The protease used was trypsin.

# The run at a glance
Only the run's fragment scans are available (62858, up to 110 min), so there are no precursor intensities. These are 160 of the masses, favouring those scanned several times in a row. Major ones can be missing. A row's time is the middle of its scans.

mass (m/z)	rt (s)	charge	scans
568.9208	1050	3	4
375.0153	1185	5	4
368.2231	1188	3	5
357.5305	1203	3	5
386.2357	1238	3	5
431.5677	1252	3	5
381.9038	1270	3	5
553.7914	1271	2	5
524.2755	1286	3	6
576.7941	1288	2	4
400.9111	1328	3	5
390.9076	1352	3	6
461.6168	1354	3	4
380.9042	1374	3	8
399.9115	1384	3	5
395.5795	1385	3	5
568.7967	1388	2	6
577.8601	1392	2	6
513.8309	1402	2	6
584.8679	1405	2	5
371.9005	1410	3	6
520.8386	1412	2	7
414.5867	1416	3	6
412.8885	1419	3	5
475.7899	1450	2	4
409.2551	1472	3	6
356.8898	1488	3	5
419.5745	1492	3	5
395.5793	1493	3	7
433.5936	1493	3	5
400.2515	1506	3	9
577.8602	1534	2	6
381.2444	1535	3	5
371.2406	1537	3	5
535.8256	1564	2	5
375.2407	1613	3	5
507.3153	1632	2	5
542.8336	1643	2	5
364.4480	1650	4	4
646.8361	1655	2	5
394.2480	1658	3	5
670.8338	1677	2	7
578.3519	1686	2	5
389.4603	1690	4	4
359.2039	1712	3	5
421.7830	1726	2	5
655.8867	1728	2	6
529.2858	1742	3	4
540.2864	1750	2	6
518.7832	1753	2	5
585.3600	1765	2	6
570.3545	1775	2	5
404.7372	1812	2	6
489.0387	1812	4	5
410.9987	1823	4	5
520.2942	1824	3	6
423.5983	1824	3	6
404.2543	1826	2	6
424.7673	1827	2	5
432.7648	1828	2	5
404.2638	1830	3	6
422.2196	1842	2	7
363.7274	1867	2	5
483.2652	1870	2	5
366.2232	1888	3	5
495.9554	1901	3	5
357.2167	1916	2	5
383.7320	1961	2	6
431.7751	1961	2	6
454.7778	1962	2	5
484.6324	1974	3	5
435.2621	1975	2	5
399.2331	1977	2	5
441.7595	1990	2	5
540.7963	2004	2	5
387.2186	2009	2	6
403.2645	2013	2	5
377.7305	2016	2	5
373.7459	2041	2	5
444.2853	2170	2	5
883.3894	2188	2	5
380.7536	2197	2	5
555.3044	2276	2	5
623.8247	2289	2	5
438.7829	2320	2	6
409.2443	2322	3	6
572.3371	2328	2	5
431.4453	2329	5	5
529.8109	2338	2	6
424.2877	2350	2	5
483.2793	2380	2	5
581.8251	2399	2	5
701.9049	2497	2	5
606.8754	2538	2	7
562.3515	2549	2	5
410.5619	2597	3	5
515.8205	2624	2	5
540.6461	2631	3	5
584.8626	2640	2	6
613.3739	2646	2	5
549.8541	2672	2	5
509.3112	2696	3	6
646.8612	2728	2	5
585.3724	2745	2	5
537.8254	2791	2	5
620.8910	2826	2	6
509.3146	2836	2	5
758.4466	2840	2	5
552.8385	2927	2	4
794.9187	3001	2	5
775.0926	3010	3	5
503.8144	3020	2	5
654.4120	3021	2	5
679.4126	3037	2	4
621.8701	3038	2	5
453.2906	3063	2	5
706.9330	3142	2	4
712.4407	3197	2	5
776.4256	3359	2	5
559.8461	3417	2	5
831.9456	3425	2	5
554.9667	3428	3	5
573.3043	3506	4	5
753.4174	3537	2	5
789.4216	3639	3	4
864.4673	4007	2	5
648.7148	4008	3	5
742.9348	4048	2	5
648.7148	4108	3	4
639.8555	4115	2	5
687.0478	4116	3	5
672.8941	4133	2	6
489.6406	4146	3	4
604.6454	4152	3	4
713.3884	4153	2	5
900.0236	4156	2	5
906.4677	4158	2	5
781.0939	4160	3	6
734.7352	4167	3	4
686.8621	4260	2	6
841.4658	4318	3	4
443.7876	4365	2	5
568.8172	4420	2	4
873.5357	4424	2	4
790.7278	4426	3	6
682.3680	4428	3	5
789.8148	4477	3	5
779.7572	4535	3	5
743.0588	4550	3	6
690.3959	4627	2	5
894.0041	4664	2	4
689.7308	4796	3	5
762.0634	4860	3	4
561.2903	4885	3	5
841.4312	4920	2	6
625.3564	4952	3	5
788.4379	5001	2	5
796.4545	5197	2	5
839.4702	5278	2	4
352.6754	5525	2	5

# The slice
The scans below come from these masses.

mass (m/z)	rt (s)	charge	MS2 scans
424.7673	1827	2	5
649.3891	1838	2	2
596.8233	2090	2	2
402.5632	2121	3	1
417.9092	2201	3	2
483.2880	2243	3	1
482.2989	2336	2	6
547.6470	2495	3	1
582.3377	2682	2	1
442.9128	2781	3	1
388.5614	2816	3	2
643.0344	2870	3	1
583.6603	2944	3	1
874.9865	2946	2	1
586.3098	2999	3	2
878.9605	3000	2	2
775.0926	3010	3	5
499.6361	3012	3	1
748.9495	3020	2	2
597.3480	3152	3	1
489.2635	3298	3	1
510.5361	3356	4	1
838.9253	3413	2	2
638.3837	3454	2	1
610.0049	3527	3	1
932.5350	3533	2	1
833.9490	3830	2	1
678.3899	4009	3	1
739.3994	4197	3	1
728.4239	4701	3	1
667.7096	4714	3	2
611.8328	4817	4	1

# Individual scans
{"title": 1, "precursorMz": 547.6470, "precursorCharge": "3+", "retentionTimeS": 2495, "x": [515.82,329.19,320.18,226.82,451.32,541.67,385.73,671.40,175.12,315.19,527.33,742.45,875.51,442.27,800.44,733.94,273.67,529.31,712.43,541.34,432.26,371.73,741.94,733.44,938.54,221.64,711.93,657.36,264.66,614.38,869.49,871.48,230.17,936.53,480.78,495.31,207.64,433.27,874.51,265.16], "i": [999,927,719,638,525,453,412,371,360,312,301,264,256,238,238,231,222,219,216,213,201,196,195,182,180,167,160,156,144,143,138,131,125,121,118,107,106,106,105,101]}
Hits:
1. [TMTpro]-HSQLAEGYK[TMTpro], 0.99
What each peak is: b_1²⁺ = 221.64 | b_2²⁺ = 265.16 | b_3-H2O²⁺ = 320.18 | b_3²⁺ = 329.19 | b_4²⁺ = 385.73 | b_1 = 442.27 | y_1 = 451.32 | b_2 = 529.31 | y_2 = 614.38 | b_3 = 657.36 | y_3 = 671.40 | y_4 = 800.44 | y_5 = 871.48

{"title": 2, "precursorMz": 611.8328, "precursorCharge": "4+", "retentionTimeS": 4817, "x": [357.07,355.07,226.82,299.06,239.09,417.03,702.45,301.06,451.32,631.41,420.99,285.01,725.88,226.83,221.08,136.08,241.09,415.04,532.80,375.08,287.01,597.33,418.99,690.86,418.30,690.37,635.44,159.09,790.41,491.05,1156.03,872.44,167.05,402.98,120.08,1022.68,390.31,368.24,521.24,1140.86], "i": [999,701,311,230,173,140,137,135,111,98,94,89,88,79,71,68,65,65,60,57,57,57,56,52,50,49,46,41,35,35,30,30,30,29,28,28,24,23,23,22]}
Hits:
1. [TMTpro]-IVNAYEAWEEAEQK[TMTpro]R, 0.99
What each peak is: Y immonium = 136.08 | W immonium = 159.09 | a_1 = 390.31 | b_1 = 418.30 | y_6²⁺ = 532.80 | y_7²⁺ = 597.33 | b_3 = 631.41 | y_8²⁺ = 690.37 | b_4 = 702.45 | y_9²⁺ = 725.88 | y_10²⁺ = 790.41

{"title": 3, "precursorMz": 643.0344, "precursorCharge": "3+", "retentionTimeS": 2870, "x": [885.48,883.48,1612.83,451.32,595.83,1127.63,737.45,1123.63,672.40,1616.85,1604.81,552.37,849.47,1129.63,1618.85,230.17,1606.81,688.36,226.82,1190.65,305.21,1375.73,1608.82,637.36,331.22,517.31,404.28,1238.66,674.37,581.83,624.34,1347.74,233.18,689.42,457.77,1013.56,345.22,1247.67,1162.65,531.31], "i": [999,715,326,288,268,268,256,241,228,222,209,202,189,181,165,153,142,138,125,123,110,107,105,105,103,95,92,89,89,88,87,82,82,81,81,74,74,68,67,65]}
Hits:
1. [TMTpro]-VREPQFEGQTK[TMTpro], 0.99
What each peak is: cleaved tag = 305.21 | b_3²⁺ = 345.22 | b_1 = 404.28 | y_1 = 451.32 | b_5²⁺ = 457.77 | b_6²⁺ = 531.31 | y_2 = 552.37 | b_7²⁺ = 595.83 | b_8²⁺ = 624.34 | precursor-NH3³⁺ = 637.36 | b_3-NH3 = 672.40 | b_9²⁺ = 688.36 | b_3 = 689.42 | y_4 = 737.45 | y_5-NH3 = 849.47 | y_6 = 1013.56 | a_7 = 1162.65 | b_7 = 1190.65 | y_8 = 1238.66 | b_8 = 1247.67 | a_9 = 1347.74 | b_9 = 1375.73

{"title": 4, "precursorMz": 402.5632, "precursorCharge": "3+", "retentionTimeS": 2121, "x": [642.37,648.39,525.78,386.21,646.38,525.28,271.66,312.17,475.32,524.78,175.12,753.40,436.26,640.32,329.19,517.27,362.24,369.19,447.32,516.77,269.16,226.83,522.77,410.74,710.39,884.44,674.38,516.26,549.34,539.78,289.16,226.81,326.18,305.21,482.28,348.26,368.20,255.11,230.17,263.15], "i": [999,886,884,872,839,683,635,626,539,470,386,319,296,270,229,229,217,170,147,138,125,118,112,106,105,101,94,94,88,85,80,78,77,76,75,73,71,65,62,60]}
Hits:
1. [TMTpro]-MIDRPGGR, 0.99
What each peak is: y_1 = 175.12 | y_5-NH3²⁺ = 263.15 | y_5²⁺ = 271.66 | y_3 = 289.16 | cleaved tag = 305.21 | y_4-H2O = 368.20 | y_4-NH3 = 369.19 | y_4 = 386.21 | b_4²⁺ = 410.74 | b_1 = 436.26 | b_2 = 549.34 | y_6-NH3 = 640.32 | y_7-NH3 = 753.40

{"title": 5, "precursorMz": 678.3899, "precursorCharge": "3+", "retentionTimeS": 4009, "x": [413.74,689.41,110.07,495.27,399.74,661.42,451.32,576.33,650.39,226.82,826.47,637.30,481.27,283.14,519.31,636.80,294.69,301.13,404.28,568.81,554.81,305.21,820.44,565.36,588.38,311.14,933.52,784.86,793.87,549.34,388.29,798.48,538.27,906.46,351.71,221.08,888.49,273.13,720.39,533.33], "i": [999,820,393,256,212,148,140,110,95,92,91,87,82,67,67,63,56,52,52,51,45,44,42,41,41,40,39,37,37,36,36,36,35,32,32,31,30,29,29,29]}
Hits:
1. [TMTpro]-LN[Deamidated]ADTLVIADHNK[TMTpro], 0.75
What each peak is: H immonium = 110.07 | cleaved tag = 305.21 | y_3²⁺ = 351.71 | y_1 = 451.32 | b_2 = 533.33 | y_2 = 565.36 | b_5 = 820.44 | y_5 = 888.49 | b_6 = 933.52

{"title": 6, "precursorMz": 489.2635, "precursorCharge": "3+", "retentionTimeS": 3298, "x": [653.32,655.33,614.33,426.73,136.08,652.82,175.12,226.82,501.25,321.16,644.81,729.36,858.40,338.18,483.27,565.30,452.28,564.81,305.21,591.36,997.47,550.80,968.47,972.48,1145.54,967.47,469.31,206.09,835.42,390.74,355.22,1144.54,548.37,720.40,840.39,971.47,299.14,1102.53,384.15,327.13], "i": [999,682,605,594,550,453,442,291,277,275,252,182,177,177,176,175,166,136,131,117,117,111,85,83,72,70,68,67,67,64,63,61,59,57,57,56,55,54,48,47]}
Hits:
1. [TMTpro]-FREDLYYR, 0.99
What each peak is: Y immonium = 136.08 | y_1 = 175.12 | int YY-CO = 299.14 | cleaved tag = 305.21 | y_2-NH3 = 321.16 | int YY = 327.13 | y_2 = 338.18 | b_4²⁺ = 426.73 | b_1 = 452.28 | b_5²⁺ = 483.27 | y_3 = 501.25 | b_6²⁺ = 564.81 | b_6²⁺ isotope = 565.30 | b_2-NH3 = 591.36 | y_4 = 614.33 | b_3-NH3 = 720.40 | y_5 = 729.36 | b_4-NH3 = 835.42 | y_6-H2O = 840.39 | y_6 = 858.40 | y_7-NH3 = 997.47

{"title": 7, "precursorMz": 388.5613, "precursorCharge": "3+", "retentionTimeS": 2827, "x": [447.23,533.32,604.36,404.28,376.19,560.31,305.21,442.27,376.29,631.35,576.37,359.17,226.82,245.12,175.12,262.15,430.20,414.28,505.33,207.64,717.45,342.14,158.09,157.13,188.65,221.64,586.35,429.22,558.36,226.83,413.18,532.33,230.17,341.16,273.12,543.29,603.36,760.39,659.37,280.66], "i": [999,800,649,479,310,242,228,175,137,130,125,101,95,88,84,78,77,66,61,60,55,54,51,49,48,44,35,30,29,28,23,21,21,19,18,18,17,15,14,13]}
Hits:
1. [TMTpro]-VEALANSR, 0.99
What each peak is: y_1-NH3 = 158.09 | y_1 = 175.12 | y_2-NH3 = 245.12 | y_2 = 262.15 | int ANS = 273.12 | y_5²⁺ = 280.66 | cleaved tag = 305.21 | y_3-NH3 = 359.17 | y_3 = 376.19 | a_1 = 376.29 | b_1 = 404.28 | y_4-H2O = 429.22 | y_4-NH3 = 430.20 | y_4 = 447.23 | a_2 = 505.33 | b_2 = 533.32 | y_5-NH3 = 543.29 | y_5 = 560.31 | a_3 = 576.37 | b_3-H2O = 586.35 | b_3 = 604.36 | y_6 = 631.35 | b_4 = 717.45 | y_7 = 760.39

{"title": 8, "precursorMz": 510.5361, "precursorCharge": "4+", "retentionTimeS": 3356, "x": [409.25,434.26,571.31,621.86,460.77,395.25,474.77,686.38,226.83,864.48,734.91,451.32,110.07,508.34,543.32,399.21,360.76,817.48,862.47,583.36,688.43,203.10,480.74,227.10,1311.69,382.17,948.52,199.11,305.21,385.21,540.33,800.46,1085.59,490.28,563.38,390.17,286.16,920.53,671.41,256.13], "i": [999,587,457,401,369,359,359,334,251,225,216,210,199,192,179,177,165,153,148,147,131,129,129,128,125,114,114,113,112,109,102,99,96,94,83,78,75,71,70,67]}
Hits:
1. [TMTpro]-EHPEYMVELRK[TMTpro], 0.99
What each peak is: H immonium = 110.07 | int PE-CO = 199.11 | int PE = 227.10 | b_2²⁺ = 286.16 | cleaved tag = 305.21 | y_3²⁺ = 360.76 | int PEY = 390.17 | b_4²⁺ = 399.21 | b_1 = 434.26 | y_1 = 451.32 | b_5²⁺ = 480.74 | y_9³⁺ = 490.28 | y_6²⁺ = 540.33 | a_2 = 543.32 | b_2 = 571.31 | y_7²⁺ = 621.86 | y_8²⁺ = 686.38 | y_9²⁺ = 734.91

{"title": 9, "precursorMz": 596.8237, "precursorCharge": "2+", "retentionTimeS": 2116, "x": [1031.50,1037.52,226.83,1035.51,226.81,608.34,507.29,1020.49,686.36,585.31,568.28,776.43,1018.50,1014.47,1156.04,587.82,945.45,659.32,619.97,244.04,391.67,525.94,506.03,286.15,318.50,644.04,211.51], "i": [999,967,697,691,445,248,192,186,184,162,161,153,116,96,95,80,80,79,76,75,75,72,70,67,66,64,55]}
Hits: unassigned

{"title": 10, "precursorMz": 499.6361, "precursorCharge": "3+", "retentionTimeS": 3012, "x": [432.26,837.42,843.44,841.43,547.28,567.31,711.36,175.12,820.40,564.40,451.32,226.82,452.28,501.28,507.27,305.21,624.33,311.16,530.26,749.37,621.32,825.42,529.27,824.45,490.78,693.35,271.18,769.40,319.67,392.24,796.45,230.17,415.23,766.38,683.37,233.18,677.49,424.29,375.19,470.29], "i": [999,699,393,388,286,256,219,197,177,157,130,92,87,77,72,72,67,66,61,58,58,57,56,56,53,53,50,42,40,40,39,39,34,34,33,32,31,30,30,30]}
Hits:
1. [TMTpro]-SDNQAIIK[TMTpro], 0.90
What each peak is: cleaved tag = 305.21 | b_1 = 392.24 | y_1 = 451.32 | b_2 = 507.27 | y_2 = 564.40 | b_3 = 621.32 | y_3 = 677.49 | b_4 = 749.37

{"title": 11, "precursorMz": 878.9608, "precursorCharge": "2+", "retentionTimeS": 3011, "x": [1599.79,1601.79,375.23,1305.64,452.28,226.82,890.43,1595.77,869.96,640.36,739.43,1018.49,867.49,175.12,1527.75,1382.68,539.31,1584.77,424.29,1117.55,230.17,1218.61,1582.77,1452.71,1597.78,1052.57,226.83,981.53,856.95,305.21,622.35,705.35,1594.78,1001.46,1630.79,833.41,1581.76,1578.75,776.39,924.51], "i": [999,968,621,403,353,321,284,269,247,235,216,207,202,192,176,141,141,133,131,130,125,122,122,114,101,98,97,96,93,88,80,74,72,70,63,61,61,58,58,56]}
Hits:
1. [TMTpro]-FSTVQGGAGSADTVR, 0.99
What each peak is: y_1 = 175.12 | cleaved tag = 305.21 | y_3 = 375.23 | a_1 = 424.29 | b_1 = 452.28 | b_2 = 539.31 | b_3-H2O = 622.35 | b_3 = 640.36 | y_7 = 705.35 | b_4 = 739.43 | y_8 = 776.39 | y_9 = 833.41 | b_5 = 867.49 | precursor-H2O²⁺ = 869.96 | y_10 = 890.43 | b_6 = 924.51 | b_7 = 981.53 | y_11-NH3 = 1001.46 | y_11 = 1018.49 | b_8 = 1052.57 | y_12 = 1117.55 | y_13 = 1218.61 | y_14 = 1305.64 | b_12 = 1382.68

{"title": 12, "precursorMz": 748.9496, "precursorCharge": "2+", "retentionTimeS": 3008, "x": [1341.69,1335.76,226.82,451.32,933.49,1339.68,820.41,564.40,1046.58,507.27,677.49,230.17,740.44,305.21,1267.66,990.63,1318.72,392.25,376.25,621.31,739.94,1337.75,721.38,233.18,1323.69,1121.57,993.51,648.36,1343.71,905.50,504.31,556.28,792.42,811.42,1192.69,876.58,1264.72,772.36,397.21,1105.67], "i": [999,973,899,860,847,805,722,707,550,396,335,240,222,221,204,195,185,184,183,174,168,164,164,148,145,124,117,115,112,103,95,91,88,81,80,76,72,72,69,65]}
The same neutral mass as scan 10, at another charge and at about the same time. Shared peaks include scan 10's b_1, b_2, b_3, y_1, y_2 and y_3.
Hits:
1. [TMTpro]-SDNQAIIK[TMTpro], 0.98
What each peak is: cleaved tag = 305.21 | b_1 = 392.25 | y_1 = 451.32 | b_2 = 507.27 | y_2 = 564.40 | b_3 = 621.31 | y_3 = 677.49 | precursor-H2O²⁺ = 739.94 | precursor-NH3²⁺ = 740.44 | b_5 = 820.41 | y_5 = 876.58 | a_6 = 905.50 | b_6 = 933.49 | y_6 = 990.63 | b_7 = 1046.58
Probable second peptide in the scan: [TMTpro]-AQGSYLNGGGLR, 2+, precursor 748.91. Ions: b_2 = 504.31 | b_4 = 648.36 | b_5 = 811.42 | y_10 = 993.51 | y_11 = 1121.57

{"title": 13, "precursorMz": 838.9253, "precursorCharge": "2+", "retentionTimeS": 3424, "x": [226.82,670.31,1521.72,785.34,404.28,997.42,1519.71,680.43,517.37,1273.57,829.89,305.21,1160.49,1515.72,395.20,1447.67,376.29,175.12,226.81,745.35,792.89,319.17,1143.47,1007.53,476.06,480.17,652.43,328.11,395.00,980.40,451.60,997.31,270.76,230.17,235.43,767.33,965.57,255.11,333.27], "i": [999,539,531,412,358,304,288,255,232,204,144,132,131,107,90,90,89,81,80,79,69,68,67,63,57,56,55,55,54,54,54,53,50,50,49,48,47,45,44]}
Hits:
1. [TMTpro]-VLYPDDSTYSGR, 0.99
What each peak is: y_1 = 175.12 | cleaved tag = 305.21 | y_3 = 319.17 | int PDD = 328.11 | a_1 = 376.29 | b_1 = 404.28 | b_2 = 517.37 | a_3 = 652.43 | y_6 = 670.31 | b_3 = 680.43 | y_7-H2O = 767.33 | y_7 = 785.34 | y_9-NH3 = 980.40 | y_9 = 997.42 | b_6 = 1007.53 | y_10-NH3 = 1143.47 | y_10 = 1160.49 | y_11 = 1273.57

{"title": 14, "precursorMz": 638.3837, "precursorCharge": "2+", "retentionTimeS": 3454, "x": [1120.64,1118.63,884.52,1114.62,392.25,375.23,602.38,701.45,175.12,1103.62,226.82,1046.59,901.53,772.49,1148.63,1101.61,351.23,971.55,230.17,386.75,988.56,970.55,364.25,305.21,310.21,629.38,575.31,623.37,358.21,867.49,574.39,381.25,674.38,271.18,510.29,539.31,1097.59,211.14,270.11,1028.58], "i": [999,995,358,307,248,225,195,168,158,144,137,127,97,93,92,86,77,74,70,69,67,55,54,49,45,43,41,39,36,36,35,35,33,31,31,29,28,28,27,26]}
Hits:
1. [TMTpro]-SPLVAESIR, 0.99
What each peak is: y_1 = 175.12 | y_2-NH3 = 271.18 | cleaved tag = 305.21 | int PLV = 310.21 | y_3-NH3 = 358.21 | a_1 = 364.25 | y_3 = 375.23 | int PLVA = 381.25 | b_1 = 392.25 | int PLVAE = 510.29 | a_3 = 574.39 | y_5 = 575.31 | b_3 = 602.38 | precursor-H2O²⁺ = 629.38 | y_6 = 674.38 | b_4 = 701.45 | b_5 = 772.49 | y_8-NH3 = 867.49 | y_8 = 884.52 | b_6 = 901.53 | b_7-H2O = 970.55 | b_7 = 988.56

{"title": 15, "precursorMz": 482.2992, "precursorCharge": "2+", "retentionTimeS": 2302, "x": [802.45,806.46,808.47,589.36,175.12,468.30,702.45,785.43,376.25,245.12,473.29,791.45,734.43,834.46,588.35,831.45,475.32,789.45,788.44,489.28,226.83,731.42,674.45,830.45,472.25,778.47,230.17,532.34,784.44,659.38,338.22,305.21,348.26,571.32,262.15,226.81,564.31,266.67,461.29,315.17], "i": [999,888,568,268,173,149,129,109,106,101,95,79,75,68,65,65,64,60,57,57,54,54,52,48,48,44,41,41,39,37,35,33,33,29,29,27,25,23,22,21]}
Hits:
1. [TMTpro]-AVGGLSR, 0.99
What each peak is: y_1 = 175.12 | y_2-NH3 = 245.12 | y_2 = 262.15 | cleaved tag = 305.21 | int GGLS = 315.17 | a_1 = 348.26 | b_1 = 376.25 | y_5-NH3 = 472.25 | precursor-H2O²⁺ = 473.29 | b_2 = 475.32 | y_5 = 489.28 | b_3 = 532.34 | y_6-NH3 = 571.32 | y_6 = 588.35 | b_4 = 589.36 | a_5 = 674.45 | b_5 = 702.45

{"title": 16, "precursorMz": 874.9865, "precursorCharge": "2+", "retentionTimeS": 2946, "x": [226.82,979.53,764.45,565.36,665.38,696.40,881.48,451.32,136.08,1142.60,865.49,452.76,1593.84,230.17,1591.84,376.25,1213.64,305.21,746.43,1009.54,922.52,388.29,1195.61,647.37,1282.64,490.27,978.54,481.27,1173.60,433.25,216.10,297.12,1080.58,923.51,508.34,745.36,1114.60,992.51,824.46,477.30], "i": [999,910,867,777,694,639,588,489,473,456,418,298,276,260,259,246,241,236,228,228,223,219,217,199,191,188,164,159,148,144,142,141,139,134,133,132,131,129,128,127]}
Hits:
1. [TMTpro]-GTISYTNEAGK[TMTpro], 0.65
What each peak is: Y immonium = 136.08 | cleaved tag = 305.21 | y_1 = 451.32 | y_2 = 508.34 | y_6 = 923.51 | y_8 = 1173.60

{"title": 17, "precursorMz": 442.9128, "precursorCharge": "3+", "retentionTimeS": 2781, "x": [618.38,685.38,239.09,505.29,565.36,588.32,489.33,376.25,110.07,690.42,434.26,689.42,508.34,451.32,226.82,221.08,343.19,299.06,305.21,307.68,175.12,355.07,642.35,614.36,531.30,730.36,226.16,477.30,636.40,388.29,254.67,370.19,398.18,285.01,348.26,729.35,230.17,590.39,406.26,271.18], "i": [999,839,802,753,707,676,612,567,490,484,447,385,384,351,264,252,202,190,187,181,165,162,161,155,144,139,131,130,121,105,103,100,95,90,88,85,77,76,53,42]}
Hits:
1. [TMTpro]-EAHPGGWLR, 0.99
What each peak is: H immonium = 110.07 | y_1 = 175.12 | y_2-NH3 = 271.18 | cleaved tag = 305.21 | y_6²⁺ = 343.19 | int PGGW = 398.18 | a_1 = 406.26 | b_1 = 434.26 | a_2 = 477.30 | b_2 = 505.29 | y_4 = 531.30 | y_5 = 588.32 | a_3 = 614.36 | b_3 = 642.35 | y_6 = 685.38
Probable second peptide in the scan: [TMTpro]-AIEAAGGK[TMTpro], 3+, precursor 442.27. Ions: y_1 = 451.32 | b_2 = 489.33 | y_2 = 508.34 | y_3 = 565.36 | b_3 = 618.38 | y_4 = 636.40 | b_4 = 689.42

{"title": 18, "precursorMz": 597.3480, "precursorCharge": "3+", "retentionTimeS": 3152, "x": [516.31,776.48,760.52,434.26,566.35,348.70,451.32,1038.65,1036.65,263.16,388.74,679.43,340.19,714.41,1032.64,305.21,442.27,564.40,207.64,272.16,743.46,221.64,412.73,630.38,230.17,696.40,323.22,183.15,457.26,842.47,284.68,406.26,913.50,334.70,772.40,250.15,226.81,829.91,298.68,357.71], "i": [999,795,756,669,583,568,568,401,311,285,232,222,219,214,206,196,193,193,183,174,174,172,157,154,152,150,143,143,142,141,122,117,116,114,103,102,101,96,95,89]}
Hits:
1. [TMTpro]-PNPTQATPIDK[TMTpro], 0.99
What each peak is: cleaved tag = 305.21 | y_4²⁺ = 388.74 | y_1 = 451.32 | b_2 = 516.31 | y_2 = 566.35 | y_3 = 679.43 | b_4-H2O = 696.40 | b_4 = 714.41 | y_4 = 776.48 | b_5 = 842.47 | b_6 = 913.50

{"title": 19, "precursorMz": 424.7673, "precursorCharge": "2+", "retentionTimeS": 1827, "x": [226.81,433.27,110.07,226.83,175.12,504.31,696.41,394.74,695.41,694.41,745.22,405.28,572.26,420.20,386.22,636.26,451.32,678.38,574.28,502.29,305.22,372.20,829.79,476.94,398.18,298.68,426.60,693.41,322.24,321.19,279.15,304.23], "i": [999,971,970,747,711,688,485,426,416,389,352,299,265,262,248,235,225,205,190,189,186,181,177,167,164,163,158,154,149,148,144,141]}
Hits: no peptide assigned

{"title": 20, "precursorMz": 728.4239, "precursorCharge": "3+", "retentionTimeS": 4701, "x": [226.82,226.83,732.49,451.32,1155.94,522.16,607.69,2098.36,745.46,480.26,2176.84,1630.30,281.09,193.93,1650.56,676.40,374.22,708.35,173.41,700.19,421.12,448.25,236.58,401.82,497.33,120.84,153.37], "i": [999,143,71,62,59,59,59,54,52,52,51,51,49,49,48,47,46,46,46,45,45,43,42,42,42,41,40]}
Hits: no confident match

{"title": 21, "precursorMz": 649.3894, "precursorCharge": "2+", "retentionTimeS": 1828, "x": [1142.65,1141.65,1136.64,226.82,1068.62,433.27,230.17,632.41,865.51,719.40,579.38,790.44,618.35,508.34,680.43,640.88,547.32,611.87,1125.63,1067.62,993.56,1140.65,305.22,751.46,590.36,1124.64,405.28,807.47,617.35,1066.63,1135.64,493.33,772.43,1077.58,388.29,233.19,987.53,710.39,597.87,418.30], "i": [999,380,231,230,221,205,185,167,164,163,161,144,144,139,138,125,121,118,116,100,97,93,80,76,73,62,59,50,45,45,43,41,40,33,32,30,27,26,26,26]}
Hits:
1. [TMTpro]-QNATAK[TMTpro]G, 0.99
What each peak is: cleaved tag = 305.22 | a_1 = 405.28 | b_1 = 433.27 | y_2 = 508.34 | b_2 = 547.32 | y_3 = 579.38 | a_3 = 590.36 | b_6²⁺ = 611.87 | b_3 = 618.35 | precursor-NH3²⁺ = 640.88 | y_4 = 680.43 | b_4 = 719.40 | y_5 = 751.46 | b_5-H2O = 772.43 | b_5 = 790.44 | y_6 = 865.51

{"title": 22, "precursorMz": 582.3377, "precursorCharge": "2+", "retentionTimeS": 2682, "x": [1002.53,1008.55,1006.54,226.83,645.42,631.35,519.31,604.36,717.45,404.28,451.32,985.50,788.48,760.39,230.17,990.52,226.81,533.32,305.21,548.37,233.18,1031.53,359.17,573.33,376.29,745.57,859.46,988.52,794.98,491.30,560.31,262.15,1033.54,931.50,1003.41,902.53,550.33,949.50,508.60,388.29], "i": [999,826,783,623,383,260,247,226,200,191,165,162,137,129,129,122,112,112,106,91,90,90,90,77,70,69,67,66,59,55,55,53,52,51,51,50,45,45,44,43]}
Same neutral mass as scan 7, in a different charge state, but 2 min earlier. The peaks in common include that scan's b_1, b_2, b_3, b_4, y_2, y_5, y_6 and y_7.
Hits:
1. [TMTpro]-VEALANSR, 0.99
What each peak is: y_2 = 262.15 | cleaved tag = 305.21 | y_3-NH3 = 359.17 | a_1 = 376.29 | b_1 = 404.28 | b_2 = 533.32 | y_5 = 560.31 | precursor-H2O²⁺ = 573.33 | b_3 = 604.36 | y_6 = 631.35 | b_4 = 717.45 | y_7 = 760.39 | b_5 = 788.48 | b_6 = 902.53

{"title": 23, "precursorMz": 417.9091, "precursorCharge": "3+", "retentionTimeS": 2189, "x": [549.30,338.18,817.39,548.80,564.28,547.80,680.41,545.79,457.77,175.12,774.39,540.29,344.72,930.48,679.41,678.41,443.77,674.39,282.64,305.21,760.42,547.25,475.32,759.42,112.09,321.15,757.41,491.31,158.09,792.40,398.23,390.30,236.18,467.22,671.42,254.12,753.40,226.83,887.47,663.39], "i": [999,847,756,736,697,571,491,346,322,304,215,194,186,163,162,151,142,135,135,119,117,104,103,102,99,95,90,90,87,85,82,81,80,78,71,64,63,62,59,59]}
Hits:
1. [TMTpro]-LGGRPEYR, 0.99
What each peak is: R-NH3 immonium = 112.09 | y_1-NH3 = 158.09 | y_1 = 175.12 | y_4²⁺ = 282.64 | cleaved tag = 305.21 | y_2-NH3 = 321.15 | y_2 = 338.18 | b_4²⁺ = 344.72 | a_1 = 390.30 | b_6²⁺ = 457.77 | y_3 = 467.22 | b_2 = 475.32 | y_4-NH3 = 547.25 | y_4 = 564.28 | b_4-NH3 = 671.42 | y_7-NH3 = 817.39

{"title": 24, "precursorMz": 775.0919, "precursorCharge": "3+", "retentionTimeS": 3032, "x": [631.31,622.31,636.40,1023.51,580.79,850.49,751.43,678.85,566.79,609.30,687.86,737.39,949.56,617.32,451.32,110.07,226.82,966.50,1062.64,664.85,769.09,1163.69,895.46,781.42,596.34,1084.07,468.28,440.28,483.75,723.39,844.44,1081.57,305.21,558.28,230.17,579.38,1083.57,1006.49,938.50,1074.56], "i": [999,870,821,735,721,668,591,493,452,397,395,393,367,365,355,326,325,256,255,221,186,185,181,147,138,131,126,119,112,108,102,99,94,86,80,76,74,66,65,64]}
Hits:
1. [TMTpro]-YQGGANAGHTLVVN[Deamidated]GQK[TMTpro], 0.99
What each peak is: H immonium = 110.07 | cleaved tag = 305.21 | a_1 = 440.28 | y_1 = 451.32 | b_1 = 468.28 | y_2 = 579.38 | b_9²⁺ = 580.79 | b_2 = 596.34 | b_10-H2O²⁺ = 622.31 | b_10²⁺ = 631.31 | y_3 = 636.40 | b_11-H2O²⁺ = 678.85 | b_11²⁺ = 687.86 | b_12²⁺ = 737.39 | y_4 = 751.43 | precursor-H2O³⁺ = 769.09 | b_5 = 781.42 | b_14²⁺ = 844.44 | y_5 = 850.49 | b_6 = 895.46 | a_7 = 938.50 | y_6 = 949.56 | b_7 = 966.50 | b_8-NH3 = 1006.49 | b_8 = 1023.51 | y_7 = 1062.64 | y_8 = 1163.69

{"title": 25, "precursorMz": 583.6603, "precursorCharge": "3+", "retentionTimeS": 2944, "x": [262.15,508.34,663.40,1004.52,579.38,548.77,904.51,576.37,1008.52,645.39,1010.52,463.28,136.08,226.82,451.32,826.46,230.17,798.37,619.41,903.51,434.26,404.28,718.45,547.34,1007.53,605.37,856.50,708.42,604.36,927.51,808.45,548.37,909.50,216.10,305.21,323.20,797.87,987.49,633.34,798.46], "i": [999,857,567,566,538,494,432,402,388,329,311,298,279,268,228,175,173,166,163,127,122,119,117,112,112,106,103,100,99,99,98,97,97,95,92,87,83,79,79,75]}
Hits:
1. [TMTpro]-GTISYTNEAGK[TMTpro], 0.99
What each peak is: Y immonium = 136.08 | int TN = 216.10 | cleaved tag = 305.21 | y_1 = 451.32 | b_2 = 463.28 | y_2 = 508.34 | a_3 = 548.37 | b_3 = 576.37 | y_3 = 579.38 | b_4-H2O = 645.39 | b_4 = 663.40 | y_4 = 708.42 | a_5 = 798.46 | b_5-H2O = 808.45 | b_5 = 826.46 | b_6-H2O = 909.50 | b_6 = 927.51

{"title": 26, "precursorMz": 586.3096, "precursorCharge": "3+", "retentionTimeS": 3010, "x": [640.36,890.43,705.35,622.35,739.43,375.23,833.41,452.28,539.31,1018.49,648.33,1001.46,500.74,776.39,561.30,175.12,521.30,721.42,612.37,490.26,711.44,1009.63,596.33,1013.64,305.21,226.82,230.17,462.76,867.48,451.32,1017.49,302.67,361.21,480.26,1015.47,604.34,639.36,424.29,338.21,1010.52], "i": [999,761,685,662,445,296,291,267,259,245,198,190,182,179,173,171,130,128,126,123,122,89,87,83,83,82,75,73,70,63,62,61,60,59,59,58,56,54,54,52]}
The same neutral mass as scan 11, at another charge and at about the same time. Recurring here: that scan's b_5, y_1, y_3, y_7, y_8, y_9, y_10 and y_11.
Hits:
1. [TMTpro]-FSTVQGGAGSADTVR, 0.99
What each peak is: y_1 = 175.12 | cleaved tag = 305.21 | y_3 = 375.23 | a_1 = 424.29 | b_1 = 452.28 | y_4 = 490.26 | y_11-H2O²⁺ = 500.74 | b_2-H2O = 521.30 | b_2 = 539.31 | y_5 = 561.30 | a_3 = 612.37 | b_3-H2O = 622.35 | b_3 = 640.36 | y_6 = 648.33 | y_7 = 705.35 | a_4 = 711.44 | b_4-H2O = 721.42 | b_4 = 739.43 | y_8 = 776.39 | y_9 = 833.41 | b_5 = 867.48 | y_10 = 890.43 | y_11-NH3 = 1001.46 | y_11 = 1018.49

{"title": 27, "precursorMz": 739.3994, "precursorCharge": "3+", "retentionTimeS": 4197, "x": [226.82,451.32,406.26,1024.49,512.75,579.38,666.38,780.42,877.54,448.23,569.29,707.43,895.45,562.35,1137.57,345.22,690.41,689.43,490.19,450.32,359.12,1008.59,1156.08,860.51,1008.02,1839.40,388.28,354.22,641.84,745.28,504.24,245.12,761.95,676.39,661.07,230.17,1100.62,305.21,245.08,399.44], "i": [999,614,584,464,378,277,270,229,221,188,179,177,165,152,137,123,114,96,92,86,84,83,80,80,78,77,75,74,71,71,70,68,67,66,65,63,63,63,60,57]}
Hits:
1. [TMTpro]-TPYNDELAMGLQQK[TMTpro], 0.99
What each peak is: int DE = 245.08 | cleaved tag = 305.21 | y_3²⁺ = 354.22 | int NDE = 359.12 | b_1 = 406.26 | y_1 = 451.32 | int PYND = 490.19 | y_2-NH3 = 562.35 | y_2 = 579.38 | b_3 = 666.38 | y_3-H2O = 689.43 | y_3-NH3 = 690.41 | y_3 = 707.43 | b_4 = 780.42 | y_5-NH3 = 860.51 | y_5 = 877.54 | b_5 = 895.45 | y_6 = 1008.59 | b_6 = 1024.49 | b_7 = 1137.57

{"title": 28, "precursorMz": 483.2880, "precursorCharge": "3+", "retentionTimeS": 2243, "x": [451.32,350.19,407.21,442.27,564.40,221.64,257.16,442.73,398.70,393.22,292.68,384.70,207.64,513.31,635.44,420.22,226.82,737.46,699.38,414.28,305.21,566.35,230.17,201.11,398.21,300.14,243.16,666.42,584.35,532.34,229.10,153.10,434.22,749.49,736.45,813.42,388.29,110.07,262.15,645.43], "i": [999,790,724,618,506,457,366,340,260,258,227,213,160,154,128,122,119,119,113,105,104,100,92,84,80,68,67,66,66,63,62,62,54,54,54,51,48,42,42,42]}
Hits:
1. [TMTpro]-HAADNALK[TMTpro], 0.99
What each peak is: H immonium = 110.07 | b_1²⁺ = 221.64 | b_2²⁺ = 257.16 | b_3²⁺ = 292.68 | cleaved tag = 305.21 | b_4²⁺ = 350.19 | b_5-H2O²⁺ = 398.21 | b_5-NH3²⁺ = 398.70 | b_5²⁺ = 407.21 | a_1 = 414.28 | b_6-NH3²⁺ = 434.22 | b_1 = 442.27 | b_6²⁺ = 442.73 | y_1 = 451.32 | b_2 = 513.31 | y_2 = 564.40 | b_3 = 584.35 | y_3 = 635.44 | b_4 = 699.38 | y_4 = 749.49 | b_5 = 813.42

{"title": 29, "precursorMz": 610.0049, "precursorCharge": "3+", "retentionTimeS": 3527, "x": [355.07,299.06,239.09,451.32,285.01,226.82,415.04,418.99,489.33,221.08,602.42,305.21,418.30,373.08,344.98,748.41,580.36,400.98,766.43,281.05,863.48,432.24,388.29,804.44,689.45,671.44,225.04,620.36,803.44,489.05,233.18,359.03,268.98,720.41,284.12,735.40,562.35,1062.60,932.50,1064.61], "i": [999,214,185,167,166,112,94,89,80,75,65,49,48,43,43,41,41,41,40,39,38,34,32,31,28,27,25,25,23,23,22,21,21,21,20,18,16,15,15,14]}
Hits:
1. [TMTpro]-LAISM[Oxidation]EPGEEK[TMTpro], 0.99
What each peak is: int EPG = 284.12 | cleaved tag = 305.21 | b_1 = 418.30 | y_5²⁺ = 432.24 | y_1 = 451.32 | b_2 = 489.33 | y_2-H2O = 562.35 | y_2 = 580.36 | b_3 = 602.42 | b_4-H2O = 671.44 | b_4 = 689.45 | y_4-H2O = 748.41 | y_4 = 766.43 | y_5 = 863.48

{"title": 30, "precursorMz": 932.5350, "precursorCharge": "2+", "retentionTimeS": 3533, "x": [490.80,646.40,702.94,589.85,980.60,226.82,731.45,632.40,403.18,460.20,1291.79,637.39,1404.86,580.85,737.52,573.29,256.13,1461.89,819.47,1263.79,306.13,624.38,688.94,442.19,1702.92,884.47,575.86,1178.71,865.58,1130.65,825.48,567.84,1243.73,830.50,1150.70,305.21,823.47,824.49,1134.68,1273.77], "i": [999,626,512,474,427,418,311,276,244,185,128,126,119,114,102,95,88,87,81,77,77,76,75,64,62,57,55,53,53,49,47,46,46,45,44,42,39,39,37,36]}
Hits:
1. [TMTpro]-K[TMTpro]QDPTILGPTGE, 0.99
What each peak is: int GPT = 256.13 | cleaved tag = 305.21 | y_3 = 306.13 | y_4 = 403.18 | y_5-H2O = 442.19 | y_5 = 460.20 | y_6 = 573.29 | b_6-H2O²⁺ = 637.39 | b_6²⁺ = 646.40 | b_7²⁺ = 702.94 | b_8²⁺ = 731.45 | b_1 = 737.52 | b_10²⁺ = 830.50 | b_2 = 865.58 | y_9 = 884.47 | b_3 = 980.60 | b_5 = 1178.71 | a_6 = 1263.79 | b_6-H2O = 1273.77 | b_6 = 1291.79 | b_8 = 1461.89

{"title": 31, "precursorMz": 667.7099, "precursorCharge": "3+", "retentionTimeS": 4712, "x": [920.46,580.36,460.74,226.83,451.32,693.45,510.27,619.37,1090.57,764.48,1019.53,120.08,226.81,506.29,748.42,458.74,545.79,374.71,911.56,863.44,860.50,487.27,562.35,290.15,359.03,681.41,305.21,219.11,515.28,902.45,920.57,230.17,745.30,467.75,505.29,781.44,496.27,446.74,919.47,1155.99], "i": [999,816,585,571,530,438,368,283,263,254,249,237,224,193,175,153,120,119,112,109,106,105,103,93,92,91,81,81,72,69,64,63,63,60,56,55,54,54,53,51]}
Hits:
1. [TMTpro]-SNLEDGVAFAIEK[TMTpro], 0.99
What each peak is: F immonium = 120.08 | int AF = 219.11 | int AFA = 290.15 | cleaved tag = 305.21 | y_1 = 451.32 | b_2 = 506.29 | y_2-H2O = 562.35 | y_2 = 580.36 | b_3 = 619.37 | y_3 = 693.45 | b_4 = 748.42 | y_4 = 764.48 | b_5 = 863.44 | b_6-H2O = 902.45 | y_5 = 911.56 | b_6 = 920.46 | b_7 = 1019.53 | b_8 = 1090.57

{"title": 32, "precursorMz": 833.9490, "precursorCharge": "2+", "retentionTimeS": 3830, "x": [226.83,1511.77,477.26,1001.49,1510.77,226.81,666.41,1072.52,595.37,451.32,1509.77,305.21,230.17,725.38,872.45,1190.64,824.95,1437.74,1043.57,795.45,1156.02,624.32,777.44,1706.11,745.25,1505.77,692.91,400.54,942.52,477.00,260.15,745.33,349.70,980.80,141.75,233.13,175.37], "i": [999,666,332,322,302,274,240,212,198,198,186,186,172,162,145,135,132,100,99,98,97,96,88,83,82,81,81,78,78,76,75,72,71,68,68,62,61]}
Hits:
1. [TMTpro]-GDFTFEAGSK[TMTpro], 0.99
What each peak is: cleaved tag = 305.21 | y_1 = 451.32 | b_2 = 477.26 | y_3 = 595.37 | y_4 = 666.41 | b_4 = 725.38 | y_5-H2O = 777.44 | y_5 = 795.45 | precursor-H2O²⁺ = 824.95 | b_5 = 872.45 | y_6 = 942.52 | b_6 = 1001.49 | y_7 = 1043.57 | b_7 = 1072.52 | y_8 = 1190.64

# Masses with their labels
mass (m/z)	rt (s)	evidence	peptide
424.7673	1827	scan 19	no label
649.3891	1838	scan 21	[TMTpro]-QNATAK[TMTpro]G
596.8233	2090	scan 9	no label
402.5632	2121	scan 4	[TMTpro]-MIDRPGGR
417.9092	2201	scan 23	[TMTpro]-LGGRPEYR
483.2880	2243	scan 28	[TMTpro]-HAADNALK[TMTpro]
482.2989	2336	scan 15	[TMTpro]-AVGGLSR
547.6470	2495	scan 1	[TMTpro]-HSQLAEGYK[TMTpro]
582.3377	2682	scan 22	[TMTpro]-VEALANSR
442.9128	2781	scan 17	[TMTpro]-EAHPGGWLR
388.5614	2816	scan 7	[TMTpro]-VEALANSR
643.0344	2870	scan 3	[TMTpro]-VREPQFEGQTK[TMTpro]
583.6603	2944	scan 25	[TMTpro]-GTISYTNEAGK[TMTpro]
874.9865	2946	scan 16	[TMTpro]-GTISYTNEAGK[TMTpro] (uncertain)
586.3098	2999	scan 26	[TMTpro]-FSTVQGGAGSADTVR
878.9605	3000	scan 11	[TMTpro]-FSTVQGGAGSADTVR
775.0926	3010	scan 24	[TMTpro]-YQGGANAGHTLVVN[Deamidated]GQK[TMTpro]
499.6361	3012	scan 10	[TMTpro]-SDNQAIIK[TMTpro]
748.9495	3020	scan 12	[TMTpro]-SDNQAIIK[TMTpro]
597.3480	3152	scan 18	[TMTpro]-PNPTQATPIDK[TMTpro]
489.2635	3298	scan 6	[TMTpro]-FREDLYYR
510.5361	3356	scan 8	[TMTpro]-EHPEYMVELRK[TMTpro]
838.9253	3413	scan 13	[TMTpro]-VLYPDDSTYSGR
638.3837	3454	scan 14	[TMTpro]-SPLVAESIR
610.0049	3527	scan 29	[TMTpro]-LAISM[Oxidation]EPGEEK[TMTpro]
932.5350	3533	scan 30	[TMTpro]-K[TMTpro]QDPTILGPTGE
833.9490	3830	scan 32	[TMTpro]-GDFTFEAGSK[TMTpro]
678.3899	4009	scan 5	[TMTpro]-LN[Deamidated]ADTLVIADHNK[TMTpro] (uncertain)
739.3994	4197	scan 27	[TMTpro]-TPYNDELAMGLQQK[TMTpro]
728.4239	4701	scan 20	no label
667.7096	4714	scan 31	[TMTpro]-SNLEDGVAFAIEK[TMTpro]
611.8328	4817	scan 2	[TMTpro]-IVNAYEAWEEAEQK[TMTpro]R